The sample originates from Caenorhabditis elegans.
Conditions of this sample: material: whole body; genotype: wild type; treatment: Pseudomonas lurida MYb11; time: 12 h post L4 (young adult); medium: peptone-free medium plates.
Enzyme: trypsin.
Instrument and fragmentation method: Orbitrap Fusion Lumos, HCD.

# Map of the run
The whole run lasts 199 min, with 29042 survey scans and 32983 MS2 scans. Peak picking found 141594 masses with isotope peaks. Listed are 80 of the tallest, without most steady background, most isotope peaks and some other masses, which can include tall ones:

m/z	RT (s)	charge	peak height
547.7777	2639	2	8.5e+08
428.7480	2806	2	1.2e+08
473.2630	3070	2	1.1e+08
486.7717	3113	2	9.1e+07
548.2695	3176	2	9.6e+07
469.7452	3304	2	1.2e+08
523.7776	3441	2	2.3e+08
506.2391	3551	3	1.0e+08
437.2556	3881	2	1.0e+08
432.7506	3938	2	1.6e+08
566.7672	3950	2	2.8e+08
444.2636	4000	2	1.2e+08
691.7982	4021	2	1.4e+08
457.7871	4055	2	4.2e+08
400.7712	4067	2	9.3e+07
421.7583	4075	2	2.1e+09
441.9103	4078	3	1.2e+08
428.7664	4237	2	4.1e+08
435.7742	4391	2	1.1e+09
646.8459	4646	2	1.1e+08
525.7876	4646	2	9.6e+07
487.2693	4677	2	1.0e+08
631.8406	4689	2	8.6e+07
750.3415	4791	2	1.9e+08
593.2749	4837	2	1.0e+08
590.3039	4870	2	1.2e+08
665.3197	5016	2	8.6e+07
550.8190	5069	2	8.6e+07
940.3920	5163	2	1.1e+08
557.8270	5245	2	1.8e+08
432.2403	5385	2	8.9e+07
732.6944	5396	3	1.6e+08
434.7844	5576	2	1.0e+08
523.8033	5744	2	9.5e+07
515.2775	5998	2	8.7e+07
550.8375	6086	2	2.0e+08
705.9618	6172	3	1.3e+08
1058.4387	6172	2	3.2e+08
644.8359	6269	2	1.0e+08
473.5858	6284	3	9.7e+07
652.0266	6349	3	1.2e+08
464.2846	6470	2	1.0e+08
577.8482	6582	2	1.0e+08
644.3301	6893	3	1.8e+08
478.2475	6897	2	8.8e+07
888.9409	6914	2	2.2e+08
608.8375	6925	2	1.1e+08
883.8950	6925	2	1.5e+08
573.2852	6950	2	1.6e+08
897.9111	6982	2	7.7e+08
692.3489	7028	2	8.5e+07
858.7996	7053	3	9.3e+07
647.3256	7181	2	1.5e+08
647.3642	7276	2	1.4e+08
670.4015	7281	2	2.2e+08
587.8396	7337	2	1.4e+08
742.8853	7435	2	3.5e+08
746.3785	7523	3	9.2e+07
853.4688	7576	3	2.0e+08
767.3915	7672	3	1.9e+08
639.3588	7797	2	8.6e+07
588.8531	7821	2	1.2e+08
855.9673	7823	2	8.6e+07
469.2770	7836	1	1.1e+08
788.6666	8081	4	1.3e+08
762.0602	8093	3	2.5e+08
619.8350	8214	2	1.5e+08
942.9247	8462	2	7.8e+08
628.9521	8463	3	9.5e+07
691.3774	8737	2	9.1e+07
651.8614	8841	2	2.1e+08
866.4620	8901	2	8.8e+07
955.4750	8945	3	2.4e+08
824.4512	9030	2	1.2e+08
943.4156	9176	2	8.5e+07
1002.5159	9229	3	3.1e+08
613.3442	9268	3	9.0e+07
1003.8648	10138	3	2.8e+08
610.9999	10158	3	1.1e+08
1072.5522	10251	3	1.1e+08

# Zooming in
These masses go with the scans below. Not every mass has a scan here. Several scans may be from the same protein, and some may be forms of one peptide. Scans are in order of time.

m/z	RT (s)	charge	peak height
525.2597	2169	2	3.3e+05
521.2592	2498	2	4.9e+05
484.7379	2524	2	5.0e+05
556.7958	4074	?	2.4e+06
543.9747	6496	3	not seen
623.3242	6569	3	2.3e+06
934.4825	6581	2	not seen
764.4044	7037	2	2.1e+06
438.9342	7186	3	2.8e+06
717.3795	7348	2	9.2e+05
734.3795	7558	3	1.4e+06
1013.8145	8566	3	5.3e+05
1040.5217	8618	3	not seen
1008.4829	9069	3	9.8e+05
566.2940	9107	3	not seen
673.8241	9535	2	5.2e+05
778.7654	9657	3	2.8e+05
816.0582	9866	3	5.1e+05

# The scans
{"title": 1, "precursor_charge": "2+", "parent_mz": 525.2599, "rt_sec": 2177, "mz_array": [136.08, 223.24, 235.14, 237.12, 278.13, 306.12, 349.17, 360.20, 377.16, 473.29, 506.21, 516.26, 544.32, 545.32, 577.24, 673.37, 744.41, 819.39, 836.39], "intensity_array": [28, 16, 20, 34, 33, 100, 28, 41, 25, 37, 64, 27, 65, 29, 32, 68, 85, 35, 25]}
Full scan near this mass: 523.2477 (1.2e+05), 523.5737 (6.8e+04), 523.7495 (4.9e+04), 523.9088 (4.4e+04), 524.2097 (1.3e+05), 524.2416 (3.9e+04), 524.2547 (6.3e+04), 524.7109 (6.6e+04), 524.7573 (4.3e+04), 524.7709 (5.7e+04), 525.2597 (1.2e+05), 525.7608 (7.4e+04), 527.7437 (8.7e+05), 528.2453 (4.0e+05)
Fragment assignments:
360.20: y3
473.29: y4
544.32: y5
673.37: y6
744.41: y7
306.12: b3
377.16: b4
506.21: b5
577.24: b6
278.13: a3
349.17: a4
516.26: prec-H2O^2
Peptide: [Gln->pyro-Glu]-QGHAEAIANR (secure, 99%)
Protein: Vinculin (deb-1, P19826)

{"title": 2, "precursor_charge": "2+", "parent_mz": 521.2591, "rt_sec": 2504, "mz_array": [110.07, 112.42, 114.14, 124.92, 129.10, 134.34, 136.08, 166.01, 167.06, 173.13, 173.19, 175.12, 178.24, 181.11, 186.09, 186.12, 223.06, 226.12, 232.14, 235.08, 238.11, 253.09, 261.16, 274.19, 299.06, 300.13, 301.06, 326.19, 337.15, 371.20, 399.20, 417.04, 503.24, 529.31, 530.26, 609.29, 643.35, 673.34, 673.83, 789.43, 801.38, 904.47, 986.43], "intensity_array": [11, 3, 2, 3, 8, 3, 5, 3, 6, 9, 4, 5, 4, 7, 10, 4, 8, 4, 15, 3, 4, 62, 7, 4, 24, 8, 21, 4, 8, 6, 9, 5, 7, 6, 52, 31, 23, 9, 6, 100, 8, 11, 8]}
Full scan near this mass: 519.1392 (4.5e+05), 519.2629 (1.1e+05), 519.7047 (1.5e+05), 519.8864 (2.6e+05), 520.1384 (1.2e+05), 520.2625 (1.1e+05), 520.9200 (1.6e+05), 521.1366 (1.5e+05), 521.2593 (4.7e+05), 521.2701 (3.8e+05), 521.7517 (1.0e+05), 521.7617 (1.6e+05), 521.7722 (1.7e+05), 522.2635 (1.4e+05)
Fragment assignments:
175.12: y1
529.31: y5
789.43: y7
904.47: y8
253.09: b2
326.19: y3-NH3
235.08: b2-H2O
110.07: immonium H
136.08: immonium Y
Peptide: HDPYSVPAR (probable, 95%)
Protein: Vinculin (deb-1, P19826)

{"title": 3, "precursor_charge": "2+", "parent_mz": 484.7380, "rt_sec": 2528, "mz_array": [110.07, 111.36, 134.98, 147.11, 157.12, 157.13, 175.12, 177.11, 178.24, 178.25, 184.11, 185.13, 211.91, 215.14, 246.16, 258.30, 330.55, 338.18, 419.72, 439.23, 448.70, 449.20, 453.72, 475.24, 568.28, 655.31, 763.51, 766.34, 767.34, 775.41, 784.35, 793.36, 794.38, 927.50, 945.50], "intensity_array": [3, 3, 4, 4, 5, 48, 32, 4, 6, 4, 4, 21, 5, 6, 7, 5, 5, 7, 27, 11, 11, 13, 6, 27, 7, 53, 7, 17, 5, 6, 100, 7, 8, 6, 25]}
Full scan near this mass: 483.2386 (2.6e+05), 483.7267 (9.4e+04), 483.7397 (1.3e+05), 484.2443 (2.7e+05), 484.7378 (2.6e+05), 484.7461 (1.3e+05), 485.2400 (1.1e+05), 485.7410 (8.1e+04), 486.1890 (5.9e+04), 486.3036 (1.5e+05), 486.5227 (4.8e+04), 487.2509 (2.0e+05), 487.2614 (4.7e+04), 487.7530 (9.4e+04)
Fragment assignments:
175.12: y1
338.18: y2
439.23: y3
655.31: y5
784.35: y6
185.13: b2
766.34: y6-H2O
157.13: a2
Peptide: ALESETYR (secure, 99%)
Protein: Derlin-1 (cup-2, Q93561)

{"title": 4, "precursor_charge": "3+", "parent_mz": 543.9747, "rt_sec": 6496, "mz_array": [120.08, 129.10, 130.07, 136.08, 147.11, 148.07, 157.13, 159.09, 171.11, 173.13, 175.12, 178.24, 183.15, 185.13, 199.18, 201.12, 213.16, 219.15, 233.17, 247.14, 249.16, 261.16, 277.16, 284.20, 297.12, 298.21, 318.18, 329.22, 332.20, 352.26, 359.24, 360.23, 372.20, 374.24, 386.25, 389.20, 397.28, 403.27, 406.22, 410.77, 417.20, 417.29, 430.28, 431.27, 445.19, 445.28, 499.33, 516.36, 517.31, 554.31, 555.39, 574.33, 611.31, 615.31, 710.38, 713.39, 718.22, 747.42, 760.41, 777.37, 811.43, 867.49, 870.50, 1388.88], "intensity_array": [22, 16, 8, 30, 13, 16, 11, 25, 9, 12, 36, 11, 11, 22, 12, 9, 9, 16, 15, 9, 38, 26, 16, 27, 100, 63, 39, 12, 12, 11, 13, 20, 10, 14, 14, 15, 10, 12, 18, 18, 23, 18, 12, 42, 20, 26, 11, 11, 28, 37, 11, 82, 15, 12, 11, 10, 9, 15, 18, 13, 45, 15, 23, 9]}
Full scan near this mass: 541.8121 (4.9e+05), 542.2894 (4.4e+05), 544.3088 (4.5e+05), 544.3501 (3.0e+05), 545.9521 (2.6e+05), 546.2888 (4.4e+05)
Fragment assignments:
175.12: y1
359.24: y3
430.28: y4
517.31: y5
574.33: y6
760.41: y7
329.22: b3
555.39: b5
870.50: b9
372.20: y7-NH3^2
284.20: internal-IIG
159.09: immonium W
Peptide: KVTIIGSGNWGSAIAR (secure, 99%)
Protein: Probable glycerol-3-phosphate dehydrogenase 2 (gpdh-2, P34517)

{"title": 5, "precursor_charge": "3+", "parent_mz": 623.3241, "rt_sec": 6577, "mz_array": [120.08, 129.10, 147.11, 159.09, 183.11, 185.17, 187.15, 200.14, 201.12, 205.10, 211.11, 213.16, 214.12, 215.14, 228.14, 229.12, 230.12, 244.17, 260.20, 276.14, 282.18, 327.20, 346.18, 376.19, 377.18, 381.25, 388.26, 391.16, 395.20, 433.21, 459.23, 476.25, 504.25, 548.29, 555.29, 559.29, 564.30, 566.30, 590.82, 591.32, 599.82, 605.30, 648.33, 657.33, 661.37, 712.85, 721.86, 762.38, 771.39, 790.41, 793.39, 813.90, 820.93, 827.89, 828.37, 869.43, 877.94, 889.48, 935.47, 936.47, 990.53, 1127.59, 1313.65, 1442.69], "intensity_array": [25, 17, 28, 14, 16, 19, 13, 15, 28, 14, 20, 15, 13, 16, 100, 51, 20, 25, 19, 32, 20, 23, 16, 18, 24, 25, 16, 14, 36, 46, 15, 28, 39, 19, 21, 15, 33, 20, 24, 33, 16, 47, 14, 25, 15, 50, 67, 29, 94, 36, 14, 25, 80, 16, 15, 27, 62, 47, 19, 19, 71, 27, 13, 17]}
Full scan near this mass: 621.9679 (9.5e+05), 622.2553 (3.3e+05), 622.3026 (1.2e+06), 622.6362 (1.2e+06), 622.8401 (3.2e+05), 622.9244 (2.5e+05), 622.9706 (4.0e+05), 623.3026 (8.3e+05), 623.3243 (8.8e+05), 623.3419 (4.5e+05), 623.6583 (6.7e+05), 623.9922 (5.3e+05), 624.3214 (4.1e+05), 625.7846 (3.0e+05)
Fragment assignments:
147.11: y1
260.20: y2
388.26: y4
548.29: y5
661.37: y6
790.41: y7
889.48: y8
990.53: y9
1127.59: y10
564.30: y10^2
599.82: y11^2
1313.65: y12
657.33: y12^2
1442.69: y13
721.86: y13^2
771.39: y14^2
820.93: y15^2
877.94: y16^2
228.14: b2
327.20: b3
129.10: y1-H2O
555.29: y10-H2O^2
590.82: y11-H2O^2
648.33: y12-H2O^2
712.85: y13-H2O^2
762.38: y14-H2O^2
869.43: y16-NH3^2
211.11: b2-NH3
200.14: a2
183.11: internal-TV-H2O
201.12: internal-TV
214.12: internal-NV
229.12: internal-VE
591.32: y11-H2O^2 iso1
Peptide: INVVEDAHTVELC[Carbamidomethyl]GALK (secure, 99%)
Protein: Probable glycerol-3-phosphate dehydrogenase 2 (gpdh-2, P34517)

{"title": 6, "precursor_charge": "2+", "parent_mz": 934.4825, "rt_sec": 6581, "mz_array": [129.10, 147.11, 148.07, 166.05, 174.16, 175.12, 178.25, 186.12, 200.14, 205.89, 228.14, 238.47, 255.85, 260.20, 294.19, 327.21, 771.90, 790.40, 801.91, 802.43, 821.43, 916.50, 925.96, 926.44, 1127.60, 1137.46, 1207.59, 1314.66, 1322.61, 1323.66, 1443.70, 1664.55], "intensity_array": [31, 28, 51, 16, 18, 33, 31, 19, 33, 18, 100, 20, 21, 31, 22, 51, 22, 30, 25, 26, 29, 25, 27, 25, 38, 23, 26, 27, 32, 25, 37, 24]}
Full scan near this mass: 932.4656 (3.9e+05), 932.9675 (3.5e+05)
Same neutral mass as scan 5, at another charge and at about the same time. The peaks in common include scan 5's b2, b3, y1, y2, y7 and y10.
Fragment assignments:
147.11: y1
260.20: y2
790.40: y7
1127.60: y10
228.14: b2
327.21: b3
1207.59: b11
129.10: y1-H2O
200.14: a2
925.96: prec-NH3^2
Peptide: INVVEDAHTVELC[Carbamidomethyl]GALK (probable, 90%)
Protein: Probable glycerol-3-phosphate dehydrogenase 2 (gpdh-2, P34517)

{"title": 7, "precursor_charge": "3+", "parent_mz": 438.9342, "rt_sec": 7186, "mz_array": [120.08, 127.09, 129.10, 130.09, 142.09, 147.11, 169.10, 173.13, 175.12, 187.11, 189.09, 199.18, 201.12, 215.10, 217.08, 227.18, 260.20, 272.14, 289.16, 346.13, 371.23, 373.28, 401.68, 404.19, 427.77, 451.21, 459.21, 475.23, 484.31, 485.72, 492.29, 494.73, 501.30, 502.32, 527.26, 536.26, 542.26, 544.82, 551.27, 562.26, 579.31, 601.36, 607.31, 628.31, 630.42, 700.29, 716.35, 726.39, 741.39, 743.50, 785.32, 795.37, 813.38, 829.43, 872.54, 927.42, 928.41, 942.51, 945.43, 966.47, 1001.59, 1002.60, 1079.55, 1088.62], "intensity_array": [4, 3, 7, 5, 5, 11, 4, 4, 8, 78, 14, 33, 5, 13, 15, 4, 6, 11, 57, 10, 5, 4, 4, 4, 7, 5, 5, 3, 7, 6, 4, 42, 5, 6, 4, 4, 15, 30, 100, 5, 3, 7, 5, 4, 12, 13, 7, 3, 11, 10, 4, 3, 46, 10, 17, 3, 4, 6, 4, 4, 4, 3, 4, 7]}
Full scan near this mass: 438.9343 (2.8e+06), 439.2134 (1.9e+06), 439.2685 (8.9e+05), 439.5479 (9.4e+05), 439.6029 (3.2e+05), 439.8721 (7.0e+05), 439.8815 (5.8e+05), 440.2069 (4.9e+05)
Fragment assignments:
147.11: y1
260.20: y2
373.28: y3
502.32: y4
630.42: y5
743.50: y6
872.54: y7
1001.59: y8
501.30: y8^2
1088.62: y9
544.82: y9^2
601.36: y10^2
227.18: b2
942.51: b8
129.10: y1-H2O
130.09: y1-NH3
484.31: y4-H2O
427.77: y7-H2O^2
492.29: y8-H2O^2
199.18: a2
346.13: internal-SEE
371.23: internal-EIK
459.21: internal-ISEE
Peptide: LISEEIKEILK (secure, 99%)
Protein: Probable glycerol-3-phosphate dehydrogenase 2 (gpdh-2, P34517)

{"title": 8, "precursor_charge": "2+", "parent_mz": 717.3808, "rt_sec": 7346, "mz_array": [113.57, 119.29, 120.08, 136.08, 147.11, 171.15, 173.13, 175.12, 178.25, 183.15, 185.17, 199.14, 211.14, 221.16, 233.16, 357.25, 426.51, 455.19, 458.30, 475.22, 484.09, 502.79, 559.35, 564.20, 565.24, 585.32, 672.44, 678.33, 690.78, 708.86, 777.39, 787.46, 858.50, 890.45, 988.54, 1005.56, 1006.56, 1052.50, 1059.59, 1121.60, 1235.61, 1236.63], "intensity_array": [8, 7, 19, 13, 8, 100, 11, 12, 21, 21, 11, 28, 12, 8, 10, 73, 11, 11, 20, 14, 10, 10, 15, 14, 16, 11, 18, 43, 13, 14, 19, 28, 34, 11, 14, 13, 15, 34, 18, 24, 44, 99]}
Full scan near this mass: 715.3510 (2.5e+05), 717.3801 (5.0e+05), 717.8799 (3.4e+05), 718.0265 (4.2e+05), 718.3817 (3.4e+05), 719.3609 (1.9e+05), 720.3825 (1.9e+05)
Fragment assignments:
147.11: y1
357.25: y3
458.30: y4
559.35: y5
672.44: y6
787.46: y7
858.50: y8
1005.56: y9
1235.61: y11
199.14: b2
988.54: y9-NH3
171.15: a2
183.15: internal-PL-CO
211.14: internal-PL
120.08: immonium F
1006.56: y9 iso1
Peptide: VVDDFADITTPLK (secure, 99%)
Protein: Vinculin (deb-1, P19826)

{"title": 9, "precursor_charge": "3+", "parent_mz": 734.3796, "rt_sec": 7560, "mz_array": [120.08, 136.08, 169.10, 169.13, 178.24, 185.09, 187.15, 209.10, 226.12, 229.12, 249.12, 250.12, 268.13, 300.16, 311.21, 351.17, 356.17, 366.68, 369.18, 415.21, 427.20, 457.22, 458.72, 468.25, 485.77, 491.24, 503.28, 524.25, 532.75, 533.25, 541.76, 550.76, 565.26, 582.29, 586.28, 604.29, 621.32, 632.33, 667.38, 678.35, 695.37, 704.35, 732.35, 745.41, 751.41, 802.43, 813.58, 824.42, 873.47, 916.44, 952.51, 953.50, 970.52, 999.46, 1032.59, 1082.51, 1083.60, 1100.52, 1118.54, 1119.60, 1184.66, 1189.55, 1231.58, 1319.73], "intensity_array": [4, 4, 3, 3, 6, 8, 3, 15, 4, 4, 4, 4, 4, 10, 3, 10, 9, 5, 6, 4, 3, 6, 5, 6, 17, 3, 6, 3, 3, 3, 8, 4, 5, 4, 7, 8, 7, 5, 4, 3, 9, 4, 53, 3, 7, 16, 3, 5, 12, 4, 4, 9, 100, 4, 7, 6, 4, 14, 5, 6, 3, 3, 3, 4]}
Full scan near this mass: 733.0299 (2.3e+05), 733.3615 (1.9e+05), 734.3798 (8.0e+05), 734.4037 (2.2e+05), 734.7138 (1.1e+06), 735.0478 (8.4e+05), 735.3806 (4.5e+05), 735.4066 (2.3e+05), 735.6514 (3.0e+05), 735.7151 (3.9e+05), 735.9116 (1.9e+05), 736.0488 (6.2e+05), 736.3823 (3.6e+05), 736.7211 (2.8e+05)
Fragment assignments:
503.28: y4
632.33: y5
745.41: y6
802.43: y7
873.47: y8
970.52: y9
485.77: y9^2
1083.60: y10
1184.66: y11
209.10: b2
356.17: b3
457.22: b4
604.29: b5
732.35: b6
366.68: b6^2
415.21: b7^2
916.44: b8
458.72: b8^2
1118.54: b10
952.51: y9-H2O
953.50: y9-NH3
678.35: y13-NH3^2
586.28: b5-H2O
999.46: b9-H2O
1100.52: b10-H2O
550.76: b10-H2O^2
704.35: a6
169.10: internal-PA
185.09: internal-PS
226.12: internal-QP
249.12: internal-FT
300.16: internal-GLE
468.25: internal-PAGLE
524.25: internal-FTFQ
533.25: internal-HFTF
120.08: immonium F
Peptide: AHFTFQPSTTLPAGLENLEK (secure, 99%)
Protein: 2-oxoisovalerate dehydrogenase subunit beta, mitochondrial (bckd-1b, Q93619)

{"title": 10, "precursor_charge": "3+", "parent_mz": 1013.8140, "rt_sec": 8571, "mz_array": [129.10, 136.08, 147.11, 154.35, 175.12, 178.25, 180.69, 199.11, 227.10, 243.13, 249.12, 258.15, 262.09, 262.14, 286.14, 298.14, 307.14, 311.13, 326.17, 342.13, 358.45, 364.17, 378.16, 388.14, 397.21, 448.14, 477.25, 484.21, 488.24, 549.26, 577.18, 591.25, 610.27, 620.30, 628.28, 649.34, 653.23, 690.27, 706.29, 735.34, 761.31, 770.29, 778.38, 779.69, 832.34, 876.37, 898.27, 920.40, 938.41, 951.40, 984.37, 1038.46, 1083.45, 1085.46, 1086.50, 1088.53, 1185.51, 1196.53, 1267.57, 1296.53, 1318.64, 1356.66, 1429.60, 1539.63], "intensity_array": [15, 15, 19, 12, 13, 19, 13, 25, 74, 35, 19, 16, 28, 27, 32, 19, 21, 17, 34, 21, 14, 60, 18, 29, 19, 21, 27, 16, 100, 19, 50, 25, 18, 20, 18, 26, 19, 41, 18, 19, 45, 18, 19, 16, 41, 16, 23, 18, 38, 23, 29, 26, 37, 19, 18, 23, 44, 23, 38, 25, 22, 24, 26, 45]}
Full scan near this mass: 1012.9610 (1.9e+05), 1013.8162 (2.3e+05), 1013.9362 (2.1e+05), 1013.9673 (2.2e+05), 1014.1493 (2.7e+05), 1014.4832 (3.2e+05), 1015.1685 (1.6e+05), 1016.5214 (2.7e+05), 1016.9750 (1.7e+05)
Fragment assignments:
147.11: y1
307.14: y2
364.17: y3
477.25: y4
649.34: y6
778.38: y7
938.41: y8
1085.46: y9
243.13: b2
129.10: y1-H2O
920.40: y8-H2O
591.25: y10-H2O^2
1296.53: y11-H2O
706.29: y12-NH3^2
298.14: internal-APE
326.17: internal-PEV
397.21: internal-APEV
Peptide: IEVSVLM[Oxidation]GANLAPEVANDNFC[Carbamidomethyl]EATIGC[Carbamidomethyl]K via the M+1 peak (probable, 85%)
Protein: Probable glycerol-3-phosphate dehydrogenase 2 (gpdh-2, P34517)

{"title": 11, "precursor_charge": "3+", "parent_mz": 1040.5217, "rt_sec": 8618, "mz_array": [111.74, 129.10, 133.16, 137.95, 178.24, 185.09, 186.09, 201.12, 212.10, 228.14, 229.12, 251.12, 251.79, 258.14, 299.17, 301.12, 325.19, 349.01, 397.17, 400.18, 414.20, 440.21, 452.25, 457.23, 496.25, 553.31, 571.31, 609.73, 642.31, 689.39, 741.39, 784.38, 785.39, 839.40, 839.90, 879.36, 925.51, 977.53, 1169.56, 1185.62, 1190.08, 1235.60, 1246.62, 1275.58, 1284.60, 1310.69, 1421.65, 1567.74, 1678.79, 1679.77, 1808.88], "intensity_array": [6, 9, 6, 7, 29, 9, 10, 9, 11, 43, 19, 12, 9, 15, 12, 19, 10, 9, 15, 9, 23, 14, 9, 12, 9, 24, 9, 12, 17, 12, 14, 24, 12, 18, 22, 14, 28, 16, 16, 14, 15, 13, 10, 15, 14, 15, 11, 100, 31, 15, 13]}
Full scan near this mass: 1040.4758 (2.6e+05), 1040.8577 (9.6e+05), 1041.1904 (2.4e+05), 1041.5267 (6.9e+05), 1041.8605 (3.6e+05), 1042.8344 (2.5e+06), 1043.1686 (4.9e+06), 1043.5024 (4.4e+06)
Fragment assignments:
689.39: y6
925.51: y8
1169.56: y10
1284.60: y11
1567.74: y13
784.38: y13^2
1808.88: y15
1190.08: y20^2
228.14: b2
299.17: b3
414.20: b4
642.31: b6
741.39: b7
129.10: y1-H2O
258.14: y2-NH3
1678.79: y14-NH3
839.40: y14-H2O^2
839.90: y14-NH3^2
397.17: b4-NH3
496.25: b5-NH3
186.09: internal-NA
201.12: internal-VE-CO
229.12: internal-VE
301.12: internal-NAD
400.18: internal-NADV
457.23: internal-EVID
Peptide: LNADVEVIDLQTIQPWDEDHVVESVQK (probable, 90%)
Protein: 2-oxoisovalerate dehydrogenase subunit beta, mitochondrial (bckd-1b, Q93619)

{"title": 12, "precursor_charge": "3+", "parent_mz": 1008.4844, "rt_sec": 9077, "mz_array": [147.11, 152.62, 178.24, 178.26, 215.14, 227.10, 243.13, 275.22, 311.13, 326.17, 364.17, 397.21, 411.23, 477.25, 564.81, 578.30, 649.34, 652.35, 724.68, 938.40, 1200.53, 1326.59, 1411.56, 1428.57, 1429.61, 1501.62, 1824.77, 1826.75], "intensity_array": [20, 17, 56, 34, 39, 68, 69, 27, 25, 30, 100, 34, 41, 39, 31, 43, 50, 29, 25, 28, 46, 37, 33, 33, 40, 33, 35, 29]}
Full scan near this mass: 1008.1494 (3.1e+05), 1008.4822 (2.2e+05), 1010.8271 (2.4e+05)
Fragment assignments:
147.11: y1
364.17: y3
477.25: y4
578.30: y5
649.34: y6
938.40: y8
1428.57: y12
1824.77: y16
243.13: b2
1411.56: y12-NH3
411.23: b4-H2O
215.14: a2
227.10: internal-PE
326.17: internal-PEV
397.21: internal-APEV
Peptide: IEVSVLMGANLAPEVANDNFC[Carbamidomethyl]EATIGC[Carbamidomethyl]K via the M+1 peak (probable, 90%)
Protein: Probable glycerol-3-phosphate dehydrogenase 2 (gpdh-2, P34517)

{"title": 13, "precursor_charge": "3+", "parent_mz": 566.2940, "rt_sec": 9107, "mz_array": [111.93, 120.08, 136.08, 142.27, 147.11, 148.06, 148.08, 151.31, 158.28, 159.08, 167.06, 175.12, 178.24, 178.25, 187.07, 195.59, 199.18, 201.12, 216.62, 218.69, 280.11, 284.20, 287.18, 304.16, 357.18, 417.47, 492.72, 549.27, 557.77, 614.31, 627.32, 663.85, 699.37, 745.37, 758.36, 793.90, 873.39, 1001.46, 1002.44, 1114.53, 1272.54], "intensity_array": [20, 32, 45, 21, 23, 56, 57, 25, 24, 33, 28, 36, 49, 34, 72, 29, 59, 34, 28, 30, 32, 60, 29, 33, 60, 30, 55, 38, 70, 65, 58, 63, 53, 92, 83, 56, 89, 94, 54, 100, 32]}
Fragment assignments:
175.12: y1
304.16: y2
627.32: y5
758.36: y6
873.39: y7
1001.46: y8
1114.53: y9
557.77: y9^2
614.31: y10^2
699.37: y12^2
187.07: b2
357.18: b4
492.72: y8-NH3^2
549.27: y9-NH3^2
159.08: a2
284.20: internal-LGI
Peptide: DALGIILQDMSHVER (secure, 99%)
Protein: Chondroitin proteoglycan 4 (cpg-4, O16883)

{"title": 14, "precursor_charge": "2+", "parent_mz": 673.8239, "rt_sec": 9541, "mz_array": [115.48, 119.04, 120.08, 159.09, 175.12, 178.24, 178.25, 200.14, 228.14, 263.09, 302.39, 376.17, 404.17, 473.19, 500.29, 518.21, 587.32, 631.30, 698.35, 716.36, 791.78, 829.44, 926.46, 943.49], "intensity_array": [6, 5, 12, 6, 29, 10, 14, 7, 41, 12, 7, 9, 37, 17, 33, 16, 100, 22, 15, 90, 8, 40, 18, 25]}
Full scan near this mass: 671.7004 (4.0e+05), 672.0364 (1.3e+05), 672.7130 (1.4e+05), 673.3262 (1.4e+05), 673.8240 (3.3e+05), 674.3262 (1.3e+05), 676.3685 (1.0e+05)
Fragment assignments:
175.12: y1
500.29: y4
587.32: y5
716.36: y6
829.44: y7
943.49: y8
404.17: b3
518.21: b4
631.30: b5
698.35: y6-H2O
926.46: y8-NH3
263.09: a2
376.17: a3
200.14: internal-LN-CO
228.14: internal-LN
120.08: immonium F
Peptide: C[Pyro-carbamidomethyl]FLNLESPIDR (favoured, 70%)
Protein: 2-oxoisovalerate dehydrogenase subunit beta, mitochondrial (bckd-1b, Q93619), if the peptide is right

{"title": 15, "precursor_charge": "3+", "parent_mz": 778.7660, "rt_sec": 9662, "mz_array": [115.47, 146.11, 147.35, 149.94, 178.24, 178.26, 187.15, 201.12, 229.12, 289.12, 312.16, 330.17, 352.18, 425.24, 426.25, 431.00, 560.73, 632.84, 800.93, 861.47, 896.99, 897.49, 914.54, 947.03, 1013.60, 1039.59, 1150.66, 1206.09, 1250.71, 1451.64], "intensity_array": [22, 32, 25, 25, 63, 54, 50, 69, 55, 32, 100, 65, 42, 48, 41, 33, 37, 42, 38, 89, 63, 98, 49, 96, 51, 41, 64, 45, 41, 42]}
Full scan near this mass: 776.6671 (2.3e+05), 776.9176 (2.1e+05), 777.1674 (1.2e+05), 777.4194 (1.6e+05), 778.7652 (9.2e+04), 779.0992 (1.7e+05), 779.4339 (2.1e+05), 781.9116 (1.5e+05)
Fragment assignments:
914.54: y9
1013.60: y10
1150.66: y11
861.47: y16^2
896.99: y17^2
229.12: b2
330.17: b3
312.16: b3-H2O
425.24: b4-H2O
201.12: a2
897.49: y17^2 iso1
Peptide: DLTLVAWGTQVHVALEAAQLAK (probable, 90%)
Protein: 2-oxoisovalerate dehydrogenase subunit beta, mitochondrial (bckd-1b, Q93619)

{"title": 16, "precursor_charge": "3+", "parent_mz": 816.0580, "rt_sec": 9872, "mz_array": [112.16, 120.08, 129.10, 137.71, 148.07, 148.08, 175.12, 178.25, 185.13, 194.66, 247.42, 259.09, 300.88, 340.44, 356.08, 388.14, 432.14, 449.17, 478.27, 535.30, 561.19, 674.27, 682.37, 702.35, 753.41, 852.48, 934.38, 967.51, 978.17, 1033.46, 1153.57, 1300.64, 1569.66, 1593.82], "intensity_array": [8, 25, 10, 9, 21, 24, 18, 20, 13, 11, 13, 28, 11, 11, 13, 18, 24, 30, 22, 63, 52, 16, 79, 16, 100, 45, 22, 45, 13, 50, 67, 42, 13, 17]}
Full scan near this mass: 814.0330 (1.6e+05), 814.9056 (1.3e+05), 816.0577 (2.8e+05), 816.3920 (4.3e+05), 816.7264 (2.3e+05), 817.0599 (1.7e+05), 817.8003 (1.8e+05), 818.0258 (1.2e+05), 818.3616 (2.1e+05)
Fragment assignments:
175.12: y1
478.27: y4
535.30: y5
682.37: y6
753.41: y7
852.48: y8
967.51: y9
1153.57: y11
1300.64: y12
185.13: b2
934.38: b9
1033.46: b10
449.17: internal-FGED
120.08: immonium F
Peptide: IAMETDDSAVLFGEDVAFGGVFR (secure, 99%)
Protein: 2-oxoisovalerate dehydrogenase subunit beta, mitochondrial (bckd-1b, Q93619)

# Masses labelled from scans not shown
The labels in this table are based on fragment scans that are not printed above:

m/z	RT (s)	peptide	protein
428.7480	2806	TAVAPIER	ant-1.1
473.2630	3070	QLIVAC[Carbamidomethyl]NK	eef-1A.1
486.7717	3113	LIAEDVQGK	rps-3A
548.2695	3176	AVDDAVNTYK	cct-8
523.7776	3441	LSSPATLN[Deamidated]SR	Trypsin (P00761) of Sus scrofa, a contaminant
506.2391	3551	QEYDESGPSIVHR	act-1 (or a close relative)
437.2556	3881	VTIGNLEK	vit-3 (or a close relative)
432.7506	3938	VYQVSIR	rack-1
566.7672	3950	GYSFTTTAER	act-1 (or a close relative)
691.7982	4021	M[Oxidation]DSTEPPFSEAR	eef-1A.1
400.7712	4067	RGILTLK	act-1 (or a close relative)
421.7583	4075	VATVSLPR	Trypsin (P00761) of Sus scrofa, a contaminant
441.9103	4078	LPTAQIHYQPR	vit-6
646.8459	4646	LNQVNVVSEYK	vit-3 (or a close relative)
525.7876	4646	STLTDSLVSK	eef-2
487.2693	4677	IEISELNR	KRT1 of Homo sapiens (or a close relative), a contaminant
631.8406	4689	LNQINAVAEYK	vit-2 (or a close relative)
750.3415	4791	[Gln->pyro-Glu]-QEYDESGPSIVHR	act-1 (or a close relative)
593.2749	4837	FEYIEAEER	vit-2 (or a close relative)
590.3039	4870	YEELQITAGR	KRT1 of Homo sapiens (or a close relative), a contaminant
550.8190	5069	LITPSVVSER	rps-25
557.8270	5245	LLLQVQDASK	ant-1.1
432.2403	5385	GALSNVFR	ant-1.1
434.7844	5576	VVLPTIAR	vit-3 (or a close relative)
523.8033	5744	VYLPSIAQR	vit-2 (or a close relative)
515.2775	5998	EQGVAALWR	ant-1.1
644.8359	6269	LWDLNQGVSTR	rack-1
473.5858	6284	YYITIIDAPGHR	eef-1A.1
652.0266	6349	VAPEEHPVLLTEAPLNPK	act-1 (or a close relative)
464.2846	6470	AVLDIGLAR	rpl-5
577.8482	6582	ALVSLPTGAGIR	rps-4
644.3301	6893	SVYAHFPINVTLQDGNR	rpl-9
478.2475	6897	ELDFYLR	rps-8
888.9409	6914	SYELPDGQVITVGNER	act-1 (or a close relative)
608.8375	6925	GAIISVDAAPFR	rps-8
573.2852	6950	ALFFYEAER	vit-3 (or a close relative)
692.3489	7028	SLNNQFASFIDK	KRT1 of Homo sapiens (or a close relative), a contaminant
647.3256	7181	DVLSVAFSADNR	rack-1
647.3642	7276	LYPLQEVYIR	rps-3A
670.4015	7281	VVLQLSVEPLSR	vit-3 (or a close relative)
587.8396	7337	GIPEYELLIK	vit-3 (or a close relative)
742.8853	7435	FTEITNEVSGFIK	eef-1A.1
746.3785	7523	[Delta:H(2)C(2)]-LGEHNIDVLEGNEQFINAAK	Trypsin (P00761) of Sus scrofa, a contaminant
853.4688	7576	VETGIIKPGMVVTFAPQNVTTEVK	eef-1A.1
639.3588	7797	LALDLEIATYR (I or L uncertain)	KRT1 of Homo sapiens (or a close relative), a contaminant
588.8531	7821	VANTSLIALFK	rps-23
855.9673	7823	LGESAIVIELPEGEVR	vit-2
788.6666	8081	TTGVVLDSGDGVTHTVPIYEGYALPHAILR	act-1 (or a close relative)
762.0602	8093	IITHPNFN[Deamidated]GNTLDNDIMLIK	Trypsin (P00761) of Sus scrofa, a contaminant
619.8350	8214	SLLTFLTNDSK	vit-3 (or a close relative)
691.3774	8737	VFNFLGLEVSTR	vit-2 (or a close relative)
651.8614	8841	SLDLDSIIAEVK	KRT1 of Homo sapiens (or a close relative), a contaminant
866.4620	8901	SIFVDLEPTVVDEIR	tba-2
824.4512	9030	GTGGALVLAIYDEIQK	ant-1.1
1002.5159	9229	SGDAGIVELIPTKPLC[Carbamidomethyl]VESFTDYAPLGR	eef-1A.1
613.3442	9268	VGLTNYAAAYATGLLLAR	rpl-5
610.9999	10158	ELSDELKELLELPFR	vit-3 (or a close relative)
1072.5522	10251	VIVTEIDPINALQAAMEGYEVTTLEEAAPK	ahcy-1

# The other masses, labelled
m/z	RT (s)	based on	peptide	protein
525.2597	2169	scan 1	[Gln->pyro-Glu]-QGHAEAIANR	deb-1
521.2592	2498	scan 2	HDPYSVPAR	deb-1
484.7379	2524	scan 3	ALESETYR	cup-2
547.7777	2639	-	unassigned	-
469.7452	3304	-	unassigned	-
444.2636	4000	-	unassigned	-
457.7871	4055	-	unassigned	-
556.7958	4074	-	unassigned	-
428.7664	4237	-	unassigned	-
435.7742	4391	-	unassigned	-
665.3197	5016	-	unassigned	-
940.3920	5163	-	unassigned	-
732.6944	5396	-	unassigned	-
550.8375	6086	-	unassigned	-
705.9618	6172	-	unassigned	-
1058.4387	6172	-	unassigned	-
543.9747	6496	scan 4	KVTIIGSGNWGSAIAR	gpdh-2
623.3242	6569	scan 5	INVVEDAHTVELC[Carbamidomethyl]GALK	gpdh-2
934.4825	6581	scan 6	INVVEDAHTVELC[Carbamidomethyl]GALK	gpdh-2
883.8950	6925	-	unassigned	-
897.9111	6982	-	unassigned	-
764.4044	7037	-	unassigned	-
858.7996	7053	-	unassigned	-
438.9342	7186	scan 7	LISEEIKEILK	gpdh-2
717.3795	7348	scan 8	VVDDFADITTPLK	deb-1
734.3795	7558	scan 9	AHFTFQPSTTLPAGLENLEK	bckd-1b
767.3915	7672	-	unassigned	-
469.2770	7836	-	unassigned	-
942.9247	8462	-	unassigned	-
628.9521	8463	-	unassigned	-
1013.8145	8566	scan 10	IEVSVLM[Oxidation]GANLAPEVANDNFC[Carbamidomethyl]EATIGC[Carbamidomethyl]K via the M+1 peak	gpdh-2
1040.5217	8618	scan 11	LNADVEVIDLQTIQPWDEDHVVESVQK	bckd-1b
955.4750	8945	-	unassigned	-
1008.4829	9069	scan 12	IEVSVLMGANLAPEVANDNFC[Carbamidomethyl]EATIGC[Carbamidomethyl]K via the M+1 peak	gpdh-2
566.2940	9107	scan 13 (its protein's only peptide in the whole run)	DALGIILQDMSHVER	cpg-4 (rests on one peptide)
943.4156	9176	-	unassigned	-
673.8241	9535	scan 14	C[Pyro-carbamidomethyl]FLNLESPIDR (uncertain)	bckd-1b, if the peptide is right
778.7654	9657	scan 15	DLTLVAWGTQVHVALEAAQLAK	bckd-1b
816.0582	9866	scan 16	IAMETDDSAVLFGEDVAFGGVFR	bckd-1b
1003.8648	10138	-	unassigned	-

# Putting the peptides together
- Scans 1, 2 and 8: 3 peptides of Vinculin (deb-1, P19826). These scans cover residues 176-184, 301-310 and 571-583 of its 1090 residues.
- Scans 4, 5, 6, 7, 10 and 12: 4 peptides of Probable glycerol-3-phosphate dehydrogenase 2 (gpdh-2, P34517). These scans cover residues 37-52, 174-212 and 232-248 of its 392 residues.
- Scans 9, 11, 15 and 16: 4 peptides of 2-oxoisovalerate dehydrogenase subunit beta, mitochondrial (bckd-1b, Q93619). These scans cover residues 23-42, 57-79, 245-266 and 269-295 of its 366 residues. Scan 14 may belong here too.